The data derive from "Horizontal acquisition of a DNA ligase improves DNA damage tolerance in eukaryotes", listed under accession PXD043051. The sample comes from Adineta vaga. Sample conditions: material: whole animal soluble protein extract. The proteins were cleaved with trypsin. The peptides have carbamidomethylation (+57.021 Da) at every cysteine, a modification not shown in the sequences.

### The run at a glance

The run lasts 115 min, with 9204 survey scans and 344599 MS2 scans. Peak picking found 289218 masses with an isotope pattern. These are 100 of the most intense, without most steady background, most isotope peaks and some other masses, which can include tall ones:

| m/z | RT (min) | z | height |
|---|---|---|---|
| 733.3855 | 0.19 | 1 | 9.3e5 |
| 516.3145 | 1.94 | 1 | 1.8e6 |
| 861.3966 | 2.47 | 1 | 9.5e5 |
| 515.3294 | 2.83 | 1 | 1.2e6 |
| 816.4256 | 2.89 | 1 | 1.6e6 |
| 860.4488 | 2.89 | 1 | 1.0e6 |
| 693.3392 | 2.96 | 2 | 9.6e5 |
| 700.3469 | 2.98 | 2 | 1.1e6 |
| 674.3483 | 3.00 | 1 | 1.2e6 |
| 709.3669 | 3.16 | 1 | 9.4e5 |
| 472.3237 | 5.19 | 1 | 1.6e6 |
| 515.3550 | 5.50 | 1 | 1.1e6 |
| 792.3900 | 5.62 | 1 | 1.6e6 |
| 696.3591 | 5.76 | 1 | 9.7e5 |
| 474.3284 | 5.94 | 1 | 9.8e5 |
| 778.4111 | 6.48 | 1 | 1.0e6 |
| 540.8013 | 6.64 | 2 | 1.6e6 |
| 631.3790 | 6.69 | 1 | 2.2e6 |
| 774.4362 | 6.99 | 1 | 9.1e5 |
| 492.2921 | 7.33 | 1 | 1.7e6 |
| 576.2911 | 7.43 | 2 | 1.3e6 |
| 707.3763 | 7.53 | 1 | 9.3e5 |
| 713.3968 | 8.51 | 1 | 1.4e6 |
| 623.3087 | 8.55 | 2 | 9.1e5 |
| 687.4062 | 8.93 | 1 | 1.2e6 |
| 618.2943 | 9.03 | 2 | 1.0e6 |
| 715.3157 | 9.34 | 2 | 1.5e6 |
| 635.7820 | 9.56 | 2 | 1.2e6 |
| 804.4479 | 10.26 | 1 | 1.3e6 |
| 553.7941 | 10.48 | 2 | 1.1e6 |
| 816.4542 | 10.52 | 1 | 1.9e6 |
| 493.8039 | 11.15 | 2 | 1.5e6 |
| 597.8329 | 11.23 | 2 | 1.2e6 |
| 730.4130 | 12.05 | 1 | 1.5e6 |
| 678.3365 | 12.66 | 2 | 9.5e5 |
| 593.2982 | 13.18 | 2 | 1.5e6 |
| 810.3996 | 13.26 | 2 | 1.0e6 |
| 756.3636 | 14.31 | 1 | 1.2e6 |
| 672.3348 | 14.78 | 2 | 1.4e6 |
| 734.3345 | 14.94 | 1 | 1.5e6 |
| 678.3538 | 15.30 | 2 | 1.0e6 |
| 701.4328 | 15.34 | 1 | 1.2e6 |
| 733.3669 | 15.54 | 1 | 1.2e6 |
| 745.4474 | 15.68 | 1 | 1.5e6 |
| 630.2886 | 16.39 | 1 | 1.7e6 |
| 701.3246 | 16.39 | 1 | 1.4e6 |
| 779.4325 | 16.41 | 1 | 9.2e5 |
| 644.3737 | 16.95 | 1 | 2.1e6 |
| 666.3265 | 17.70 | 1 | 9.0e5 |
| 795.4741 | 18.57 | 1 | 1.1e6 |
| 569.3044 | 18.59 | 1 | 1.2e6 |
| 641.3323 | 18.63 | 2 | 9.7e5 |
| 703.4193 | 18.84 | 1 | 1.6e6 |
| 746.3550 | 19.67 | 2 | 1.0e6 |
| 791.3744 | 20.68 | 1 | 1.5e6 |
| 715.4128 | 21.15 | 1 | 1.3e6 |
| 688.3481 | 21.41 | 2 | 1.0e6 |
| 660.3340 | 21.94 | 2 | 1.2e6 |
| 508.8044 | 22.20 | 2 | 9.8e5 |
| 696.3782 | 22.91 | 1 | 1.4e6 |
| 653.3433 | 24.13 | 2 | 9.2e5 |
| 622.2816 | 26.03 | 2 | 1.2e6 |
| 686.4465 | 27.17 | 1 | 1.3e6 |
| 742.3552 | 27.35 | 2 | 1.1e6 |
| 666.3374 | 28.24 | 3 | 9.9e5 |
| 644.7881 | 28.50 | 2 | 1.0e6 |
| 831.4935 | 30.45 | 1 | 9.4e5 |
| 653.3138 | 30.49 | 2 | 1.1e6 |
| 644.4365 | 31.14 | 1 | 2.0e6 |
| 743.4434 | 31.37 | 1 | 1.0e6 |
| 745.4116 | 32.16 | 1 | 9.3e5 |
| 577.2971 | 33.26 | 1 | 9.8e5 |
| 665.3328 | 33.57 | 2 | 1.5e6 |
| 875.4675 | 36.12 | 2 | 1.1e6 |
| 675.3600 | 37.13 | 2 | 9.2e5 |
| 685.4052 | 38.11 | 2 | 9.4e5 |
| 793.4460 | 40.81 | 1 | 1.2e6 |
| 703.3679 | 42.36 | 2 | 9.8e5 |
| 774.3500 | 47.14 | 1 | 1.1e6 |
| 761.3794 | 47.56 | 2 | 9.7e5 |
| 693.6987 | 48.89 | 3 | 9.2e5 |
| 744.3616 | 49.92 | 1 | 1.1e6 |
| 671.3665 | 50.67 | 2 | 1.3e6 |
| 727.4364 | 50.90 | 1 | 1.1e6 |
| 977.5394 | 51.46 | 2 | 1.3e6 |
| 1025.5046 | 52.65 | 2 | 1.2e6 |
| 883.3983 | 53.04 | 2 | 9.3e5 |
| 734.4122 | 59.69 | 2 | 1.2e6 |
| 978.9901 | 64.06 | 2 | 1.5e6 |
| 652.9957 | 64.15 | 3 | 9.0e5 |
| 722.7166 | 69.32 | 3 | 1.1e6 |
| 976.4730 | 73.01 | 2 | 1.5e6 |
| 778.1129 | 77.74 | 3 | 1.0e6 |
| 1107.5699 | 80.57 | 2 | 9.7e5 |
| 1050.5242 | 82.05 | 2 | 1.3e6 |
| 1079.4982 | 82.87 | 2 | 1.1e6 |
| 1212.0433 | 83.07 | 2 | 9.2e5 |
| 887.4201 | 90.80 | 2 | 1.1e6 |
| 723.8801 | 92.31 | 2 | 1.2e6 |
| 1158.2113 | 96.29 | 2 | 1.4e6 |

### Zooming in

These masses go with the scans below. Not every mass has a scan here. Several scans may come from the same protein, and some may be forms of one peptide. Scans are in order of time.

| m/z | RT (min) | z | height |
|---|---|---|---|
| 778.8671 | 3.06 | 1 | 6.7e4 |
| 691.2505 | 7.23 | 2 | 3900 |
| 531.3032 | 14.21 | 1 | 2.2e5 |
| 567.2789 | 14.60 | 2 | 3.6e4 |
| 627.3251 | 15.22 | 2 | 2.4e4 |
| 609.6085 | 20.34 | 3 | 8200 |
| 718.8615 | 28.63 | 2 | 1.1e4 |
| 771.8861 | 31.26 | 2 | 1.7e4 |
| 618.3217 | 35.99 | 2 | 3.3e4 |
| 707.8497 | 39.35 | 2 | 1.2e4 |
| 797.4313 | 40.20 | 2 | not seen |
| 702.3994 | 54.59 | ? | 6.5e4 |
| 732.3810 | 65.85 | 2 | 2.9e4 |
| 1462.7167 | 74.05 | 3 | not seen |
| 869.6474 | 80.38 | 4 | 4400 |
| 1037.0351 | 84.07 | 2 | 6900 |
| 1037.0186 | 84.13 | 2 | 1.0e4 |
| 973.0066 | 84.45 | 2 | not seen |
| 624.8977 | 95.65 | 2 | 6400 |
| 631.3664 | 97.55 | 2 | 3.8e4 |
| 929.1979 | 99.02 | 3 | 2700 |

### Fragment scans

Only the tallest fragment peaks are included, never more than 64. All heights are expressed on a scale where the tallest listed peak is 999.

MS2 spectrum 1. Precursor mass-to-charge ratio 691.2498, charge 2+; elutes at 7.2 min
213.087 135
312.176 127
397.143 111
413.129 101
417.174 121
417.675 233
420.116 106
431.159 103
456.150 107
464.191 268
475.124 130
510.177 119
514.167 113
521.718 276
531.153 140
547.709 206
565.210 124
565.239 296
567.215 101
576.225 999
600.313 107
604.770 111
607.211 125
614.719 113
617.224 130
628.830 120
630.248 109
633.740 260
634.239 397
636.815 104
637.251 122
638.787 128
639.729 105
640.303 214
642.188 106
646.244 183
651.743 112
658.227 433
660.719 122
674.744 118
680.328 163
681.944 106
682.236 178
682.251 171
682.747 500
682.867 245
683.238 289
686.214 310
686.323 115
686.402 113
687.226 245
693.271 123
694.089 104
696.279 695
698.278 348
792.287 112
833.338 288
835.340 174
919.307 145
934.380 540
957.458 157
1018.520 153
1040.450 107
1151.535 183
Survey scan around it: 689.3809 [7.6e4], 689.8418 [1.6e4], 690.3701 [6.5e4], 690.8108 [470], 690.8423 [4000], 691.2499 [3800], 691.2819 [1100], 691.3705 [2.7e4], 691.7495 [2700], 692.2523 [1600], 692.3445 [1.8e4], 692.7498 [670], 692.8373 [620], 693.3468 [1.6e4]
Best candidate: DDGCTHMTCER, almost certain
Protein: RING-type domain-containing protein (EDS130_LOCUS12818, A0A814DU48, Adineta ricciae)
Fragment ions: y6 2+ at 417.174 | y3 at 464.191 | b5-H2O at 531.153 | y8 2+ at 547.709 | y4 at 565.239 | y9-H2O 2+ at 567.215 | y9 2+ at 576.225 | y10 2+ at 633.740 | y10 2+ M+1 at 634.239 | a6 at 658.227 | parent-H2O 2+ at 682.251 | parent-NH3 2+ at 682.747 | b6 at 686.214 | y5 at 696.279 | y6 at 833.338 | y7 at 934.380

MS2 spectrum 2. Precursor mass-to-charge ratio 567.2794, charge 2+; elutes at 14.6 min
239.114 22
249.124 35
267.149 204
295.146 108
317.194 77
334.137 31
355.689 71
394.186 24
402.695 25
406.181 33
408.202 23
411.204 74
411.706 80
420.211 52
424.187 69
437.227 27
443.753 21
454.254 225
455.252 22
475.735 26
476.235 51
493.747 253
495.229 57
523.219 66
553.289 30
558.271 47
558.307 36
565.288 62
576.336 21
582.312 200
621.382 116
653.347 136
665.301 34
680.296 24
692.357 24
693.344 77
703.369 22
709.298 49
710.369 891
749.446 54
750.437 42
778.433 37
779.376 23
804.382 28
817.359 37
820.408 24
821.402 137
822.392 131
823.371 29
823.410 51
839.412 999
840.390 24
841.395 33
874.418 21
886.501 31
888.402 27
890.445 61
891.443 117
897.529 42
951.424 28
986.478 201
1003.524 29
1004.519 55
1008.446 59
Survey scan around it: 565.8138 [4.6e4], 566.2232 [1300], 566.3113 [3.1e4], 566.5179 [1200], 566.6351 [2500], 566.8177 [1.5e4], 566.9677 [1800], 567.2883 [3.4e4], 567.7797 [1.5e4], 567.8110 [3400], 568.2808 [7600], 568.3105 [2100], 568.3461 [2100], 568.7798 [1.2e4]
Best candidate: FFEGAQHAAR, almost certain
Protein: Methyltransferase type 11 domain-containing protein (XAT740_LOCUS1553, A0A813QVH8, Adineta ricciae)
Fragment ions: a2 at 267.149 | b2 at 295.146 | y3 at 317.194 | y7 2+ at 355.689 | internal-GAQH at 394.186 | b3-H2O at 406.181 | internal-AQHA at 408.202 | y8-H2O 2+ at 411.204 | y8 2+ at 420.211 | b3 at 424.187 | y4-NH3 at 437.227 | y4 at 454.254 | y9 2+ at 493.747 | parent-H2O 2+ at 558.271 | y5-NH3 at 565.288 | y5 at 582.312 | y6 at 653.347 | b6 at 680.296 | y7-NH3 at 693.344 | y7 at 710.369 | b7 at 817.359 | y8-H2O at 821.402 | y8-NH3 at 822.392 | y8 at 839.412 | b8 at 888.402 | y9 at 986.478

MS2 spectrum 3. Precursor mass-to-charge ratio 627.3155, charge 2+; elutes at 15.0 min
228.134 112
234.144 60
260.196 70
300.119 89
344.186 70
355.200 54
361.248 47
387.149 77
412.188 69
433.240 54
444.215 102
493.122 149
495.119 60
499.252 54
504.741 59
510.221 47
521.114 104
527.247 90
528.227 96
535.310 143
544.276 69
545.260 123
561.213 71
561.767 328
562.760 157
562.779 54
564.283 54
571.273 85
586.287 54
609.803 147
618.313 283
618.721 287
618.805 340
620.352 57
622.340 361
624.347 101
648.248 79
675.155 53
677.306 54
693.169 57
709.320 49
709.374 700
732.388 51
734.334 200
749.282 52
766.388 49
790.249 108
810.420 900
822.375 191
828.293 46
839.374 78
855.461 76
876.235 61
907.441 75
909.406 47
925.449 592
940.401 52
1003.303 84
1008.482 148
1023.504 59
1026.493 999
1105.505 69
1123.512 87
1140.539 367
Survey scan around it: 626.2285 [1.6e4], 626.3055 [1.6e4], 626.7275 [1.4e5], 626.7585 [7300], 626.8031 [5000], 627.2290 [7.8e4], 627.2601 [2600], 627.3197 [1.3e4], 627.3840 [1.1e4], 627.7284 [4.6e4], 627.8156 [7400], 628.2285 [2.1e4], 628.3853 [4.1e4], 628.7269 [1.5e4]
Best candidate: LNTDTSSSSTLK, almost certain
Protein: BHLH domain-containing protein (XAT740_LOCUS37571, A0A815QI42, Adineta ricciae)
Fragment ions: b2 at 228.134 | y2 at 260.196 | y3 at 361.248 | b4 at 444.215 | y10-H2O 2+ at 504.741 | b5-H2O at 527.247 | b5-NH3 at 528.227 | y5 at 535.310 | b5 at 545.260 | y11-H2O 2+ at 561.767 | parent-H2O 2+ at 618.313 | parent-NH3 2+ at 618.805 | y6 at 622.340 | y7 at 709.374 | y8 at 810.420 | y9-H2O at 907.441 | y9 at 925.449 | y10-H2O at 1008.482 | y10 at 1026.493 | y11-NH3 at 1123.512 | y11 at 1140.539

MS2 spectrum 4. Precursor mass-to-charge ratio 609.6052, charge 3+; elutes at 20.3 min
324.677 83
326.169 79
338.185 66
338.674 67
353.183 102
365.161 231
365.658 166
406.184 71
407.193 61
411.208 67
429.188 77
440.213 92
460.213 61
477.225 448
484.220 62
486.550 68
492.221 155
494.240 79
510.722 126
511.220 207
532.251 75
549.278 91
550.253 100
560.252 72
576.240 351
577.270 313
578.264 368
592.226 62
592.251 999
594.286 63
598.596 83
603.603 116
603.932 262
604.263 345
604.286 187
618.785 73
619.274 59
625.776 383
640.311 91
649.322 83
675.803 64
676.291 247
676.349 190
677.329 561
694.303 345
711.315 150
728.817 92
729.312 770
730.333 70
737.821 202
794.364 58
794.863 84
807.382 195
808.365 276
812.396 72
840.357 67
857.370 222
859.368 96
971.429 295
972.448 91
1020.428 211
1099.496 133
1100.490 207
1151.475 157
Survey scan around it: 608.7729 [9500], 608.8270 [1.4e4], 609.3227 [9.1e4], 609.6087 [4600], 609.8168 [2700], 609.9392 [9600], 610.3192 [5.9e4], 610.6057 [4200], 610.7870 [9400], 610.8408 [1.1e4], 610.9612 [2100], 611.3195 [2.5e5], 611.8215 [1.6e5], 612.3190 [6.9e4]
Best candidate: unassigned

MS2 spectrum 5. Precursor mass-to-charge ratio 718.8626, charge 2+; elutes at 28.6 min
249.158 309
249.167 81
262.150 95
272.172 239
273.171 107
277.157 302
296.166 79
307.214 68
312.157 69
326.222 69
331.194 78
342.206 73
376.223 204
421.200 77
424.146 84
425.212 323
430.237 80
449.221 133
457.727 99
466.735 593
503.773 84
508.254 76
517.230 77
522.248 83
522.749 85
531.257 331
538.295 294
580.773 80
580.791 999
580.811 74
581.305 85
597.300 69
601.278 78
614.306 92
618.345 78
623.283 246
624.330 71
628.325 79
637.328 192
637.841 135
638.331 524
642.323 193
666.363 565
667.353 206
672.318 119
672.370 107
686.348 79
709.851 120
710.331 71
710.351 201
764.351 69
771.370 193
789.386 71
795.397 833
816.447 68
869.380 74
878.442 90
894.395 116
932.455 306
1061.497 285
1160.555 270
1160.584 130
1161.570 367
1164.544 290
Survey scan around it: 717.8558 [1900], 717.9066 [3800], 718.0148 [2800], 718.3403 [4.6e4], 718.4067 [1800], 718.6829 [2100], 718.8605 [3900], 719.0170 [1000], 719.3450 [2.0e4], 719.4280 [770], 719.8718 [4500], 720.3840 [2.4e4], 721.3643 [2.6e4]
Best candidate: not identified

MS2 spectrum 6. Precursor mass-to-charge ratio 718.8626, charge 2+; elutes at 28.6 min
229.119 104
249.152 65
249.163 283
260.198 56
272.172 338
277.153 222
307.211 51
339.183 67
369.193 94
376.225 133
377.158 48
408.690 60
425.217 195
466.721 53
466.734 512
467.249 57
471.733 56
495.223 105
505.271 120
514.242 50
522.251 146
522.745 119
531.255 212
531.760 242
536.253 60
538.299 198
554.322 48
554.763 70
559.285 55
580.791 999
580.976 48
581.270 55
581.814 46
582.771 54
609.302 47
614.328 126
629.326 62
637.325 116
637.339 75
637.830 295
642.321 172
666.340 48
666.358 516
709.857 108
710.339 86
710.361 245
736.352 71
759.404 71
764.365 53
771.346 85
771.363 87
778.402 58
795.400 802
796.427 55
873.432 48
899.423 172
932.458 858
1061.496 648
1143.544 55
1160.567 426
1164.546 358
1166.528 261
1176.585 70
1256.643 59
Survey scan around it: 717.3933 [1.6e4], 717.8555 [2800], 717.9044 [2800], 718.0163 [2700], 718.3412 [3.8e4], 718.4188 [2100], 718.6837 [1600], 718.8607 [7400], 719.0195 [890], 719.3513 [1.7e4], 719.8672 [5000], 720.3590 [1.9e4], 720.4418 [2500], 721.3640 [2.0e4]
Best candidate: unidentified

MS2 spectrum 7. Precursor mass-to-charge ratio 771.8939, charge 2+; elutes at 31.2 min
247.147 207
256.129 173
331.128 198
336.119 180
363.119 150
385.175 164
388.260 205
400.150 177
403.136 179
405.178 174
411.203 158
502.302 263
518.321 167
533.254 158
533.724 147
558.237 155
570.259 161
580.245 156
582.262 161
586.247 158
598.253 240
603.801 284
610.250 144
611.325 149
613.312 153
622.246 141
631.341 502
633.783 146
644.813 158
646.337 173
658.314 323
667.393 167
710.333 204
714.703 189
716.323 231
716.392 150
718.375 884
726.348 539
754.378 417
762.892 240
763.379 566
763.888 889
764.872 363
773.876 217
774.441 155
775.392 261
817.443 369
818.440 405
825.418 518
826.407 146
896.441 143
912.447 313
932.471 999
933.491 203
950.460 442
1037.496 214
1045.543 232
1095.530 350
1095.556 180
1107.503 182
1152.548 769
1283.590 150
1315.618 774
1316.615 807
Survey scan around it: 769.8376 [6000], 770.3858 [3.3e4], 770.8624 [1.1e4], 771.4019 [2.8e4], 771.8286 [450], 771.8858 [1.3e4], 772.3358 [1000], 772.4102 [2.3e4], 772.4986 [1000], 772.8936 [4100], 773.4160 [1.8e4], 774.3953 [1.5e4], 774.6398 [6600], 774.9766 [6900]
Best candidate: KVYGYDVSENQLK, almost certain
Protein: a variant or close relative of Methyltransferase type 11 domain-containing protein (XAT740_LOCUS1553, A0A813QVH8, Adineta ricciae)
Fragment ions: internal-SEN at 331.128 | internal-GYD at 336.119 | y3 at 388.260 | y4 at 502.302 | b5 at 611.325 | y5 at 631.341 | b11-NH3 2+ at 633.783 | y11 2+ at 658.314 | y6 at 718.375 | b6 at 726.348 | parent-H2O 2+ at 762.892 | parent-NH3 2+ at 763.379 | y7 at 817.443 | b7 at 825.418 | b8 at 912.447 | y8 at 932.471 | y9 at 1095.530 | y10 at 1152.548 | b11 at 1283.590 | y11 at 1315.618 | y11 M+1 at 1316.615

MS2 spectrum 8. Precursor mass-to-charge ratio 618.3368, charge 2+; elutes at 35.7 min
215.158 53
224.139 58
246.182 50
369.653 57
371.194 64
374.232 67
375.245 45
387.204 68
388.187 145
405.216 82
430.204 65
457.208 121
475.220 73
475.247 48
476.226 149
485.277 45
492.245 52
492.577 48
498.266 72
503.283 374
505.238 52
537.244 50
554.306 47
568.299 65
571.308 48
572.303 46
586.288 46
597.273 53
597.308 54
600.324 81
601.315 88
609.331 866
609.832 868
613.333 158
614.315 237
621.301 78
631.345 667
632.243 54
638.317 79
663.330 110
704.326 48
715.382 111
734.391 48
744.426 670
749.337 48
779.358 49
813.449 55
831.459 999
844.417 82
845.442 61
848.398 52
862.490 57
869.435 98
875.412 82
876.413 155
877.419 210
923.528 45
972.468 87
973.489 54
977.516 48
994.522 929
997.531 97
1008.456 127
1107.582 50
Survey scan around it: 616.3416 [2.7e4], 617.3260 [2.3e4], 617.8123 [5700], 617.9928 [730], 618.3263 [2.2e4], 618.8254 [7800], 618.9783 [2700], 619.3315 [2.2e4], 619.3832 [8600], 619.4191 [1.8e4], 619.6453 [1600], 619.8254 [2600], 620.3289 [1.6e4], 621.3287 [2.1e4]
Best candidate: no confident match

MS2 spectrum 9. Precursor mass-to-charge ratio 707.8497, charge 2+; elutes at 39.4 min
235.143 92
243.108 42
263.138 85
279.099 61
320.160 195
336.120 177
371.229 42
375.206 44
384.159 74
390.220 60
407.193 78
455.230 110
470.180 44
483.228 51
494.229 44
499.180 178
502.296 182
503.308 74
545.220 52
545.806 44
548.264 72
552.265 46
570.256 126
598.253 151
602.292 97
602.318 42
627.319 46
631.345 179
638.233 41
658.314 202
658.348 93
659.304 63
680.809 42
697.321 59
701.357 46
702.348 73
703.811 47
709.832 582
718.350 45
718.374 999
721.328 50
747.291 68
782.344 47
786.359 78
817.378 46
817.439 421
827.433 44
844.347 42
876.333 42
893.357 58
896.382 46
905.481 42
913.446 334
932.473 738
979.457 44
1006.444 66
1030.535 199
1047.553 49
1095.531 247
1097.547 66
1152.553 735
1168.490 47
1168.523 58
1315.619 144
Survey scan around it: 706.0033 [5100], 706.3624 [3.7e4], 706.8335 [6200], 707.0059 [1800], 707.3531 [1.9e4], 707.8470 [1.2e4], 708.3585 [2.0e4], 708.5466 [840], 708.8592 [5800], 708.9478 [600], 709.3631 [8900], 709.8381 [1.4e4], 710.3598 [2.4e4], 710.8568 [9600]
Relative to scan 7, the neutral mass is about 128.09 Da lighter. Recurring here: scan 7's y5, y6, y7, y8, y9, y10, y11 and y11 2+. Moved by the same mass: scan 7's b5 to 483.228 (b4 here), b6 to 598.253 (b5 here), b7 to 697.321 (b6 here).
Best candidate: VYGYDVSENQLK, almost certain
Protein: a variant or close relative of Methyltransferase type 11 domain-containing protein (XAT740_LOCUS1553, A0A813QVH8, Adineta ricciae)
Fragment ions: a2 at 235.143 | internal-NQ at 243.108 | b2 at 263.138 | internal-YD at 279.099 | b3 at 320.160 | internal-GYD at 336.120 | y3-NH3 at 371.229 | internal-YGY at 384.159 | a4 at 455.230 | b4 at 483.228 | internal-YGYD at 499.180 | y4 at 502.296 | y9 2+ at 548.264 | a5 at 570.256 | b5 at 598.253 | y5 at 631.345 | y11 2+ at 658.314 | b6 at 697.321 | y6-NH3 at 701.357 | y6 at 718.374 | y7 at 817.439 | y8 at 932.473 | y9 at 1095.531 | y10 at 1152.553 | y11 at 1315.619

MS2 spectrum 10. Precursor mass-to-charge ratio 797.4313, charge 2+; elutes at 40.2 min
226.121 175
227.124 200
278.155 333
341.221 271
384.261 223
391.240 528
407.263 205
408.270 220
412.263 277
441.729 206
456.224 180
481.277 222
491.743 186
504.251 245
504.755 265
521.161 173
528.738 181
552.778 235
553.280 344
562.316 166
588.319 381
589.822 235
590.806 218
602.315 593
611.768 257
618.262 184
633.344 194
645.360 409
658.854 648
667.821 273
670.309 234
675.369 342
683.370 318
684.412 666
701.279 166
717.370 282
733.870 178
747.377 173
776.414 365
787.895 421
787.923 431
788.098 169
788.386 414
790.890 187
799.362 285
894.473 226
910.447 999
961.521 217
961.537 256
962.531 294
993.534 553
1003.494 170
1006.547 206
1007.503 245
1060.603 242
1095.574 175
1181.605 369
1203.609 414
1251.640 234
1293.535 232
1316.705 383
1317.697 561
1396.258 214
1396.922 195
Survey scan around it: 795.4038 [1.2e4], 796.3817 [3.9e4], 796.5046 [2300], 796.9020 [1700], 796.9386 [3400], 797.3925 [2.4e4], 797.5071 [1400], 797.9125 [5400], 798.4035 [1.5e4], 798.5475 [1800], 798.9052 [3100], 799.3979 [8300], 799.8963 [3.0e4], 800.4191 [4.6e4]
Best candidate: YAATRPSYPPVLMK, highly likely
Protein: Methyltransferase type 11 domain-containing protein (XAT740_LOCUS1553, A0A813QVH8, Adineta ricciae)
Fragment ions: y2 at 278.155 | y3 at 391.240 | internal-PPVL at 407.263 | b9 2+ at 504.251 | b9 2+ M+1 at 504.755 | b10 2+ at 552.778 | b11 2+ at 602.315 | b12 2+ at 658.854 | y6 at 684.412 | b7 at 747.377 | b8 at 910.447 | b9 at 1007.503 | b11 at 1203.609 | b12 at 1316.705 | b12 M+1 at 1317.697

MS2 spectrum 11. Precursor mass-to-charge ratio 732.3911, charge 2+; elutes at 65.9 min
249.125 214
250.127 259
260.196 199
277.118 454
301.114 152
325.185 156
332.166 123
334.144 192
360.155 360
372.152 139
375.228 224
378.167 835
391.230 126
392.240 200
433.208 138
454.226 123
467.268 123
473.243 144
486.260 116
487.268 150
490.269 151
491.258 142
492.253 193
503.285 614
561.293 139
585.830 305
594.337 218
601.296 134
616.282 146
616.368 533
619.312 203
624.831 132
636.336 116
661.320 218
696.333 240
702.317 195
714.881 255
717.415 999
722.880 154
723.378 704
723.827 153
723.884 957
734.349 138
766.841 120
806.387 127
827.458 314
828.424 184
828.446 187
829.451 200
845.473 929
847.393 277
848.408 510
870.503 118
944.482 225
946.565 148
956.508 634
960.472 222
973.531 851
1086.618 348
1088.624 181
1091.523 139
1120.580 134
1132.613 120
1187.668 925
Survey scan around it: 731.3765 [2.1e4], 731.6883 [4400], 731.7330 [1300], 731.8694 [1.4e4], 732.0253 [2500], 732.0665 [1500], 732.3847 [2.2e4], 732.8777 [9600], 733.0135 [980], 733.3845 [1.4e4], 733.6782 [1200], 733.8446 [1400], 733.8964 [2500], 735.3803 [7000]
Best candidate: FETLQQTILDQK, almost certain
Protein: Transport and Golgi organization protein 1 (EDS130_LOCUS3609, A0A813R6N3, Adineta ricciae)
Fragment ions: a2 at 249.125 | b2 at 277.118 | b3-H2O at 360.155 | b3 at 378.167 | b4-H2O at 473.243 | y4-NH3 at 486.260 | y8 2+ at 487.268 | b4 at 491.258 | y4 at 503.285 | y10-NH3 2+ at 585.830 | y10 2+ at 594.337 | b5-H2O at 601.296 | y5 at 616.368 | b5 at 619.312 | y6 at 717.415 | parent-H2O 2+ at 723.378 | parent-NH3 2+ at 723.884 | y7-H2O at 827.458 | y7-NH3 at 828.446 | y7 at 845.473 | b7 at 848.408 | b8-NH3 at 944.482 | y8-NH3 at 956.508 | y8 at 973.531 | y9 at 1086.618 | y10 at 1187.668
Looks chimeric with: DGQAMLWDLNDGK (2+), giving b3 at 301.114 | b4 at 372.152 | y4 at 433.208 | y6 at 661.320 | y7 at 847.393 | y9 at 1091.523

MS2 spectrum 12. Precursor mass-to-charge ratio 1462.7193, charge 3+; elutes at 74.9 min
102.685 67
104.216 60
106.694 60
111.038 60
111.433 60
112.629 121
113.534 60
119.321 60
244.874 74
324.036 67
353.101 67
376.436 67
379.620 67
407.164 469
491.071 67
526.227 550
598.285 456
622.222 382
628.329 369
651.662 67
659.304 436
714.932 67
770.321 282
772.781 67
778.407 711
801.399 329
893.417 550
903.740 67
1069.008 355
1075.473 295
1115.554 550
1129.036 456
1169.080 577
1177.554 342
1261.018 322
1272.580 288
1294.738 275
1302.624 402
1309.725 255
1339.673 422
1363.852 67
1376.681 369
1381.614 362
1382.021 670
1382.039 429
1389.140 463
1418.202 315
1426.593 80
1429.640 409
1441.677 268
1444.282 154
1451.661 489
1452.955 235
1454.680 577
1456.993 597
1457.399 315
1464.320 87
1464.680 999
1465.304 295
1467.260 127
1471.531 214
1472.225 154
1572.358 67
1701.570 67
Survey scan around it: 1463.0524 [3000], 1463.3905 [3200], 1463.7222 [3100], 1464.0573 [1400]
Best candidate: unassigned

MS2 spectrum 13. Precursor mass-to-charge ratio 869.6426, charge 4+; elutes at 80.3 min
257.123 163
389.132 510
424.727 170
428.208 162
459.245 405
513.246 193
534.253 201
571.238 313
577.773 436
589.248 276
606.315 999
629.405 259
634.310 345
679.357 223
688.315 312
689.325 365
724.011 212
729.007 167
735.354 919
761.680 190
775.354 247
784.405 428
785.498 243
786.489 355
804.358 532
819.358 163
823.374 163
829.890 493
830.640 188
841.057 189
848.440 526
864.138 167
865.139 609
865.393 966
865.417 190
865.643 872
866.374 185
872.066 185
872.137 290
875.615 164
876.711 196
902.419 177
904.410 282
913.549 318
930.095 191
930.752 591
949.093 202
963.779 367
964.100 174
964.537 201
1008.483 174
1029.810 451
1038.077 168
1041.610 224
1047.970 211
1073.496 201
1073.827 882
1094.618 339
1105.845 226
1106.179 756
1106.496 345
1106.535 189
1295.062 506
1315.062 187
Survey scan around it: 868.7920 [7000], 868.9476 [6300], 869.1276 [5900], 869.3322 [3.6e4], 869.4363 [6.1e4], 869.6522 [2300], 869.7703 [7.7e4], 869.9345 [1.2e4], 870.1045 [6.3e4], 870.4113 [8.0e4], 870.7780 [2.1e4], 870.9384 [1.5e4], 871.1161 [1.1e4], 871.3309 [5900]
Best candidate: CPMSLVSIHELDDRWPDDDEGCLEFFHR, almost certain
Protein: RING-type domain-containing protein (EDS130_LOCUS12818, A0A814DU48, Adineta ricciae)
Fragment ions: b3 at 389.132 | y6 2+ at 424.727 | y3 at 459.245 | b9 2+ at 513.246 | b5-H2O at 571.238 | b10 2+ at 577.773 | b5 at 589.248 | y4 at 606.315 | b11 2+ at 634.310 | b6 at 688.315 | y5 at 735.354 | b7 at 775.354 | b20 3+ at 804.358 | y6 at 848.440 | parent-H2O 4+ at 865.139 | parent-NH3 4+ at 865.393 | parent-NH3 4+ M+1 at 865.643 | b22 3+ at 876.711 | y7 at 1008.483 | y25 3+ at 1029.810 | y26 3+ at 1073.496 | y27 3+ at 1105.845 | y27 3+ M+1 at 1106.179

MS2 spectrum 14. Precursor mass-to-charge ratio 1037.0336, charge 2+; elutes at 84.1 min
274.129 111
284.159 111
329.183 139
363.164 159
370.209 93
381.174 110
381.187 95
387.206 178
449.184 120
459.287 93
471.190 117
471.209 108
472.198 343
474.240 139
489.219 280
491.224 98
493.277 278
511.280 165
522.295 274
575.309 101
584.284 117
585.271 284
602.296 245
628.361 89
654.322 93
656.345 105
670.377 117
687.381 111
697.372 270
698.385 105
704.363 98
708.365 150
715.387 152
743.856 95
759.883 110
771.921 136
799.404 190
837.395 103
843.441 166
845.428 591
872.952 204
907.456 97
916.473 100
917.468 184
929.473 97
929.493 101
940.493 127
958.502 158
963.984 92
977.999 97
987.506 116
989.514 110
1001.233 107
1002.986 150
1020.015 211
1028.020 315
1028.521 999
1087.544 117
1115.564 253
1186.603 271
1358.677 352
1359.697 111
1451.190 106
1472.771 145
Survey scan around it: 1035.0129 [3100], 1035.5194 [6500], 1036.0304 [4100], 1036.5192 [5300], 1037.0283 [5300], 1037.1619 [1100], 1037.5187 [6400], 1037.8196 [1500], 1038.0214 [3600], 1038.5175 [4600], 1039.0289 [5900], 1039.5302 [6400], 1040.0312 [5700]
Best candidate: QSLCLITAAQAAHWFDLK, almost certain
Protein: Methyltransferase type 11 domain-containing protein (XAT740_LOCUS1553, A0A813QVH8, Adineta ricciae)
Fragment ions: b3 at 329.183 | internal-LCL at 387.206 | internal-WFD at 449.184 | b4-H2O at 471.209 | internal-SLCL at 474.240 | b4 at 489.219 | y4 at 522.295 | b5-H2O at 584.284 | b5-NH3 at 585.271 | b5 at 602.296 | b6-H2O at 697.372 | y5 at 708.365 | b6 at 715.387 | b7-NH3 at 799.404 | y6 at 845.428 | y15 2+ at 872.952 | b16 2+ at 907.456 | y7 at 916.473 | y16 2+ at 929.493 | b9-H2O at 940.493 | b9 at 958.502 | b17 2+ at 963.984 | y8 at 987.506 | parent-H2O 2+ at 1028.020 | parent-NH3 2+ at 1028.521 | y9 at 1115.564 | y10 at 1186.603 | y12 at 1358.677

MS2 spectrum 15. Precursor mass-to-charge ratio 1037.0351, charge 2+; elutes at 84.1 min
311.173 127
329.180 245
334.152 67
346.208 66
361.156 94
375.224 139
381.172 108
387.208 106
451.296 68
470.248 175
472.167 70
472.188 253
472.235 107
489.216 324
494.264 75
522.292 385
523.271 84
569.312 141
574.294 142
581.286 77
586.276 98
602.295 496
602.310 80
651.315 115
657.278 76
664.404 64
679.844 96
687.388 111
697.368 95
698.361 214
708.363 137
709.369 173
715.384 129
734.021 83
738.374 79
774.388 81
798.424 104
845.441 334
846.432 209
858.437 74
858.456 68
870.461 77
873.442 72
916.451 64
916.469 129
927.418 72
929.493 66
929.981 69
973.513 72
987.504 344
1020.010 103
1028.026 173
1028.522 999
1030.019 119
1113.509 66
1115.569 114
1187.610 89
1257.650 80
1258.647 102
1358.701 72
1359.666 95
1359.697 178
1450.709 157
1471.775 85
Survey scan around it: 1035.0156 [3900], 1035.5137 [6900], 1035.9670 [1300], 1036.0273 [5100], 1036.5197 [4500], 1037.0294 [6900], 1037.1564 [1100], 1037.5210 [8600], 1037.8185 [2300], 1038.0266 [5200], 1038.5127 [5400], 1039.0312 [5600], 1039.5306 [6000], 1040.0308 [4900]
Same precursor as scan 14 and at about the same time. Shared peaks include that scan's y4, y5, y6, y7, y8, y9, y12 and y16 2+.
Best candidate: QSLCLITAAQAAHWFDLK, almost certain
Protein: Methyltransferase type 11 domain-containing protein (XAT740_LOCUS1553, A0A813QVH8, Adineta ricciae)
Fragment ions: b3-H2O at 311.173 | b3 at 329.180 | internal-SLC at 361.156 | y3 at 375.224 | internal-LCL at 387.208 | b4-NH3 at 472.188 | b4 at 489.216 | y4 at 522.292 | b5 at 602.295 | y12 2+ at 679.844 | a6 at 687.388 | b6-H2O at 697.368 | b6-NH3 at 698.361 | y5 at 708.363 | b6 at 715.384 | b7-H2O at 798.424 | y6 at 845.441 | y7 at 916.469 | y16 2+ at 929.493 | y8 at 987.504 | parent-H2O 2+ at 1028.026 | parent-NH3 2+ at 1028.522 | y9 at 1115.569 | y11 at 1257.650 | y11 M+1 at 1258.647 | y12 at 1358.701 | y13 at 1471.775

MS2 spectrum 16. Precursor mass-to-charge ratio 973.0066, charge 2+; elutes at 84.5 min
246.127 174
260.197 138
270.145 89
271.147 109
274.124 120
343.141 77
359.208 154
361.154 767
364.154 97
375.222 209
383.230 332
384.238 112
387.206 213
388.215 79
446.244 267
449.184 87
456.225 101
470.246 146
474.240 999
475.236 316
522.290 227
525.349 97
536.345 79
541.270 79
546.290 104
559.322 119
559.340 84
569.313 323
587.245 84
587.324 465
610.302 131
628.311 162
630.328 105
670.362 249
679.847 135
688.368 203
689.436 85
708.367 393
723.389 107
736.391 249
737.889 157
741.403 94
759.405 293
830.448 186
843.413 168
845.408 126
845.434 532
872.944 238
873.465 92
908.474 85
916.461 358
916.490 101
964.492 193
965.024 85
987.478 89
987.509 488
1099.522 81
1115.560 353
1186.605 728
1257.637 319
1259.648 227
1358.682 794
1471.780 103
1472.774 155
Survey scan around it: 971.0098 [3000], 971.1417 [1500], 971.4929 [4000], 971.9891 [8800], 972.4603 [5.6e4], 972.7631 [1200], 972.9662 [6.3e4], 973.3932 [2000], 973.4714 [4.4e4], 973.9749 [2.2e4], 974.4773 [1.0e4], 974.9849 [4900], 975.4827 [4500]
Against scan 14, this peptide measures about 128.05 Da lighter. The peaks in common include that scan's y5, y6, y7, y8, y9, y10, y12 and y15 2+. Moved by the same mass, divided by the ion's charge: scan 14's b5 to 474.240 (b4 here), b6 to 587.324 (b5 here), b9 to 830.448 (b8 here), b16 2+ to 843.413 (b15 2+ here).
Best candidate: SLCLITAAQAAHWFDLK, almost certain
Protein: Methyltransferase type 11 domain-containing protein (XAT740_LOCUS1553, A0A813QVH8, Adineta ricciae)
Fragment ions: internal-LC-CO at 246.127 | y2 at 260.197 | internal-LC at 274.124 | b3-H2O at 343.141 | b3 at 361.154 | y3 at 375.222 | internal-LCL at 387.206 | a4 at 446.244 | internal-WFD at 449.184 | b4-H2O at 456.225 | b4 at 474.240 | y4 at 522.290 | b5-H2O at 569.313 | b5 at 587.324 | b6-H2O at 670.362 | y12 2+ at 679.847 | b6 at 688.368 | y5 at 708.367 | y13 2+ at 736.391 | b7-H2O at 741.403 | b7 at 759.405 | b8 at 830.448 | b15 2+ at 843.413 | y6 at 845.434 | y15 2+ at 872.944 | y7 at 916.461 | parent-NH3 2+ at 964.492 | y8 at 987.509 | y9 at 1115.560 | y10 at 1186.605 | y11 at 1257.637 | y12 at 1358.682 | y13 at 1471.780 | y13 M+1 at 1472.774

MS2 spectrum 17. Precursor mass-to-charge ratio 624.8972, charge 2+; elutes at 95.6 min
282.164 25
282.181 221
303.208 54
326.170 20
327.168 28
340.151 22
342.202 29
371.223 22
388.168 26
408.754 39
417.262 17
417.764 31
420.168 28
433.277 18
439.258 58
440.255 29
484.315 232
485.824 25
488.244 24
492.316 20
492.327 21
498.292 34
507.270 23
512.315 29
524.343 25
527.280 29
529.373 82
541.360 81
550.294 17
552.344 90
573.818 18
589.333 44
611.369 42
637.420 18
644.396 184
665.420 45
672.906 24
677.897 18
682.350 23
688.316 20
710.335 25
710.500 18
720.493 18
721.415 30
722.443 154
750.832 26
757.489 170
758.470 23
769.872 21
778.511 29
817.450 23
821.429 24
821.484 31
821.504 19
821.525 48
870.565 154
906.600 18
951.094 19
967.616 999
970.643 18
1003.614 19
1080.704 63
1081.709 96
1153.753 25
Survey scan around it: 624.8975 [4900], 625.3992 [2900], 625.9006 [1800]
Best candidate: PALPLLDLLGVK, almost certain
Protein: BHLH domain-containing protein (XAT740_LOCUS37571, A0A815QI42, Adineta ricciae)
Fragment ions: b3 at 282.181 | y3 at 303.208 | internal-LLD at 342.202 | y9 2+ at 484.315 | b5 at 492.316 | y5 at 529.373 | y6 at 644.396 | internal-PLLDLL at 665.420 | y7 at 757.489 | y8 at 870.565 | y9 at 967.616 | b10 at 1003.614 | y10 at 1080.704

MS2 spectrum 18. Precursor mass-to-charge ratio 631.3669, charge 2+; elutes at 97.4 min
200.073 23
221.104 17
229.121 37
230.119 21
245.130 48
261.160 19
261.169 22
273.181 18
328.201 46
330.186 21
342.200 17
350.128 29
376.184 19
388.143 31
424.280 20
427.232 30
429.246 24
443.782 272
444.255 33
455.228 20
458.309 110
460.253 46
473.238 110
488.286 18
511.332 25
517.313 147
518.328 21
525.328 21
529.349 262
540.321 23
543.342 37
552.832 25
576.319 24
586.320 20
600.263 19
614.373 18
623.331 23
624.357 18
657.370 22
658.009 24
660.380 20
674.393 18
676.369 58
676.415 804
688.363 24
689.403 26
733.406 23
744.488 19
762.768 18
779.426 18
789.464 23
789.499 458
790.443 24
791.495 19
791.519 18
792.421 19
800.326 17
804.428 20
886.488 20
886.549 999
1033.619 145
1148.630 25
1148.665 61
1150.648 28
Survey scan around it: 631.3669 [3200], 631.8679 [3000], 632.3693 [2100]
Best candidate: IDFPIFALLGR, almost certain
Protein: a variant or close relative of Methyltransferase type 11 domain-containing protein (XAT740_LOCUS1553, A0A813QVH8, Adineta ricciae)
Fragment ions: b2 at 229.121 | internal-FP at 245.130 | internal-IF at 261.160 | y3-NH3 at 328.201 | b3 at 376.184 | y8 2+ at 443.782 | b4-H2O at 455.228 | y4 at 458.309 | b4 at 473.238 | y9 2+ at 517.313 | y5 at 529.349 | b5 at 586.320 | y6 at 676.415 | y7 at 789.499 | b7 at 804.428 | y8 at 886.549 | y9 at 1033.619 | y10 at 1148.630

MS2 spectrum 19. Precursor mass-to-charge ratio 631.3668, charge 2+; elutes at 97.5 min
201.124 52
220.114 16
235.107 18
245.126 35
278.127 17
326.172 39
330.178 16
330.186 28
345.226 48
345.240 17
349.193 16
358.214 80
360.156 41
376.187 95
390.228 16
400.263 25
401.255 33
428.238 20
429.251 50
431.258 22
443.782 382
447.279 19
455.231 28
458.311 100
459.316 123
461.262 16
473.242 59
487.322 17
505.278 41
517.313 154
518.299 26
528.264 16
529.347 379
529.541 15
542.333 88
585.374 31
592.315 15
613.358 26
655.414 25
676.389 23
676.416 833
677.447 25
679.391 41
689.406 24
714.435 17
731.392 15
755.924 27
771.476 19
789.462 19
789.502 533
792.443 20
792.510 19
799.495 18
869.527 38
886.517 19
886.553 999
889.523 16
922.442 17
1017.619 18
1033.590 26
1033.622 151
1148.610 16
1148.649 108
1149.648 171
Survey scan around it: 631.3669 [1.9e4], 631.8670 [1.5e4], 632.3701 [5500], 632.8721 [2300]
The same precursor as scan 18 and at about the same time. Recurring here: scan 18's y5, y6, y7, y8, y8 2+, y9, y9 2+ and y10.
Best candidate: IDFPIFALLGR, almost certain
Protein: a variant or close relative of Methyltransferase type 11 domain-containing protein (XAT740_LOCUS1553, A0A813QVH8, Adineta ricciae)
Fragment ions: a2 at 201.124 | y3 at 345.226 | internal-FPI at 358.214 | internal-DFP at 360.156 | b3 at 376.187 | internal-PIFA at 429.251 | y8 2+ at 443.782 | b4-H2O at 455.231 | y4 at 458.311 | b4 at 473.242 | y9 2+ at 517.313 | y5 at 529.347 | internal-PIFAL at 542.333 | internal-PIFALL at 655.414 | y6 at 676.416 | y7 at 789.502 | y8-NH3 at 869.527 | y8 at 886.553 | y9 at 1033.622 | y10 at 1148.649

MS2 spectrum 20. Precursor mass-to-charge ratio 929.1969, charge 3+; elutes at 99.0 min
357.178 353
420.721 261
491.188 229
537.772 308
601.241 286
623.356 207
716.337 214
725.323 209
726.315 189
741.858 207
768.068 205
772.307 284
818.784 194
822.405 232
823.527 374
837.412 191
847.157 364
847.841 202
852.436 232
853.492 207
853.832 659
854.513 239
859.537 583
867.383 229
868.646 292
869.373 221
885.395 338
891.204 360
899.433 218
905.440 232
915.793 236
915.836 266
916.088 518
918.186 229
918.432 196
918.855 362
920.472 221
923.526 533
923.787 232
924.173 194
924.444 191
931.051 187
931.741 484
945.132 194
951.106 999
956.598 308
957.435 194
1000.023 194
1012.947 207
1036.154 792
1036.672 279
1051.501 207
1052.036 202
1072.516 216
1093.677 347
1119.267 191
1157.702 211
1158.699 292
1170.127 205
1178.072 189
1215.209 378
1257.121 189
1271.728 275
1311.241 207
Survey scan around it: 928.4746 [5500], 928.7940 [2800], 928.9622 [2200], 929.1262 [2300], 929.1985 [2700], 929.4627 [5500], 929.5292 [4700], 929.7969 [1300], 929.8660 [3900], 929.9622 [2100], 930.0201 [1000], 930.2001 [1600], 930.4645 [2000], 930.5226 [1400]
Best candidate: DIQDENGIALAQIRPALPLLDLLGVK, highly likely
Protein: BHLH domain-containing protein (XAT740_LOCUS37571, A0A815QI42, Adineta ricciae)
Fragment ions: b3 at 357.178 | b5 at 601.241 | b7 at 772.307 | y15 2+ at 823.527 | b8-H2O at 867.383 | b8 at 885.395 | parent-NH3 3+ at 923.526 | y18 2+ at 951.106 | y20 2+ at 1036.154 | b10-H2O at 1051.501 | y22 2+ at 1157.702 | y23 2+ at 1215.209 | b25-H2O 2+ at 1311.241

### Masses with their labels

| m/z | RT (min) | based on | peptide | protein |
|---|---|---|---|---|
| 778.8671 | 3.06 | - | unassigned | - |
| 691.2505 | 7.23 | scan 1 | DDGCTHMTCER | RING-type domain-containing protein (A0A814DU48) |
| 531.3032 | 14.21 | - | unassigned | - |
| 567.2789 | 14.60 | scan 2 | FFEGAQHAAR | Methyltransferase type 11 domain-containing protein (A0A813QVH8) |
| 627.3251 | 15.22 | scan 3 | LNTDTSSSSTLK | BHLH domain-containing protein (A0A815QI42) |
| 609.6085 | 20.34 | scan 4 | unassigned | - |
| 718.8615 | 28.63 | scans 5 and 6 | unassigned | - |
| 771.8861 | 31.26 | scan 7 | KVYGYDVSENQLK | a variant or close relative of Methyltransferase type 11 domain-containing protein (A0A813QVH8) |
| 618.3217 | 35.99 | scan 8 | unassigned | - |
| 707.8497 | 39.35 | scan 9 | VYGYDVSENQLK | a variant or close relative of Methyltransferase type 11 domain-containing protein (A0A813QVH8) |
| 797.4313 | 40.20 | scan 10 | YAATRPSYPPVLMK | Methyltransferase type 11 domain-containing protein (A0A813QVH8) |
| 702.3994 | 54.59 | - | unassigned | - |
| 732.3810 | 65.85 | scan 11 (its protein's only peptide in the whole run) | FETLQQTILDQK | Transport and Golgi organization protein 1 (A0A813R6N3) (rests on one peptide) |
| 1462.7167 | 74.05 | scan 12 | unassigned | - |
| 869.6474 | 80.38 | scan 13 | CPMSLVSIHELDDRWPDDDEGCLEFFHR | RING-type domain-containing protein (A0A814DU48) |
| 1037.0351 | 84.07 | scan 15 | QSLCLITAAQAAHWFDLK | Methyltransferase type 11 domain-containing protein (A0A813QVH8) |
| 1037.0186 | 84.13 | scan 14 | QSLCLITAAQAAHWFDLK | Methyltransferase type 11 domain-containing protein (A0A813QVH8) |
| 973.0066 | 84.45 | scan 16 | SLCLITAAQAAHWFDLK | Methyltransferase type 11 domain-containing protein (A0A813QVH8) |
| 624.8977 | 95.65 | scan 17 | PALPLLDLLGVK | BHLH domain-containing protein (A0A815QI42) |
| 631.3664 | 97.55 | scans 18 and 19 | IDFPIFALLGR | a variant or close relative of Methyltransferase type 11 domain-containing protein (A0A813QVH8) |
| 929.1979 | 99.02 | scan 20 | DIQDENGIALAQIRPALPLLDLLGVK | BHLH domain-containing protein (A0A815QI42) |

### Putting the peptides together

- Scans 1 and 13: 2 peptides of RING-type domain-containing protein (EDS130_LOCUS12818, A0A814DU48, Adineta ricciae). These scans cover residues 207-217 and 257-284 of its 338 residues.
- Scans 2, 7, 9, 10, 14, 15, 16, 18 and 19: 7 peptides of Methyltransferase type 11 domain-containing protein (XAT740_LOCUS1553, A0A813QVH8, Adineta ricciae) or of its close relatives.
- Scans 3, 17 and 20: 3 peptides of BHLH domain-containing protein (XAT740_LOCUS37571, A0A815QI42, Adineta ricciae). These scans cover residues 141-166 and 489-500 of its 673 residues.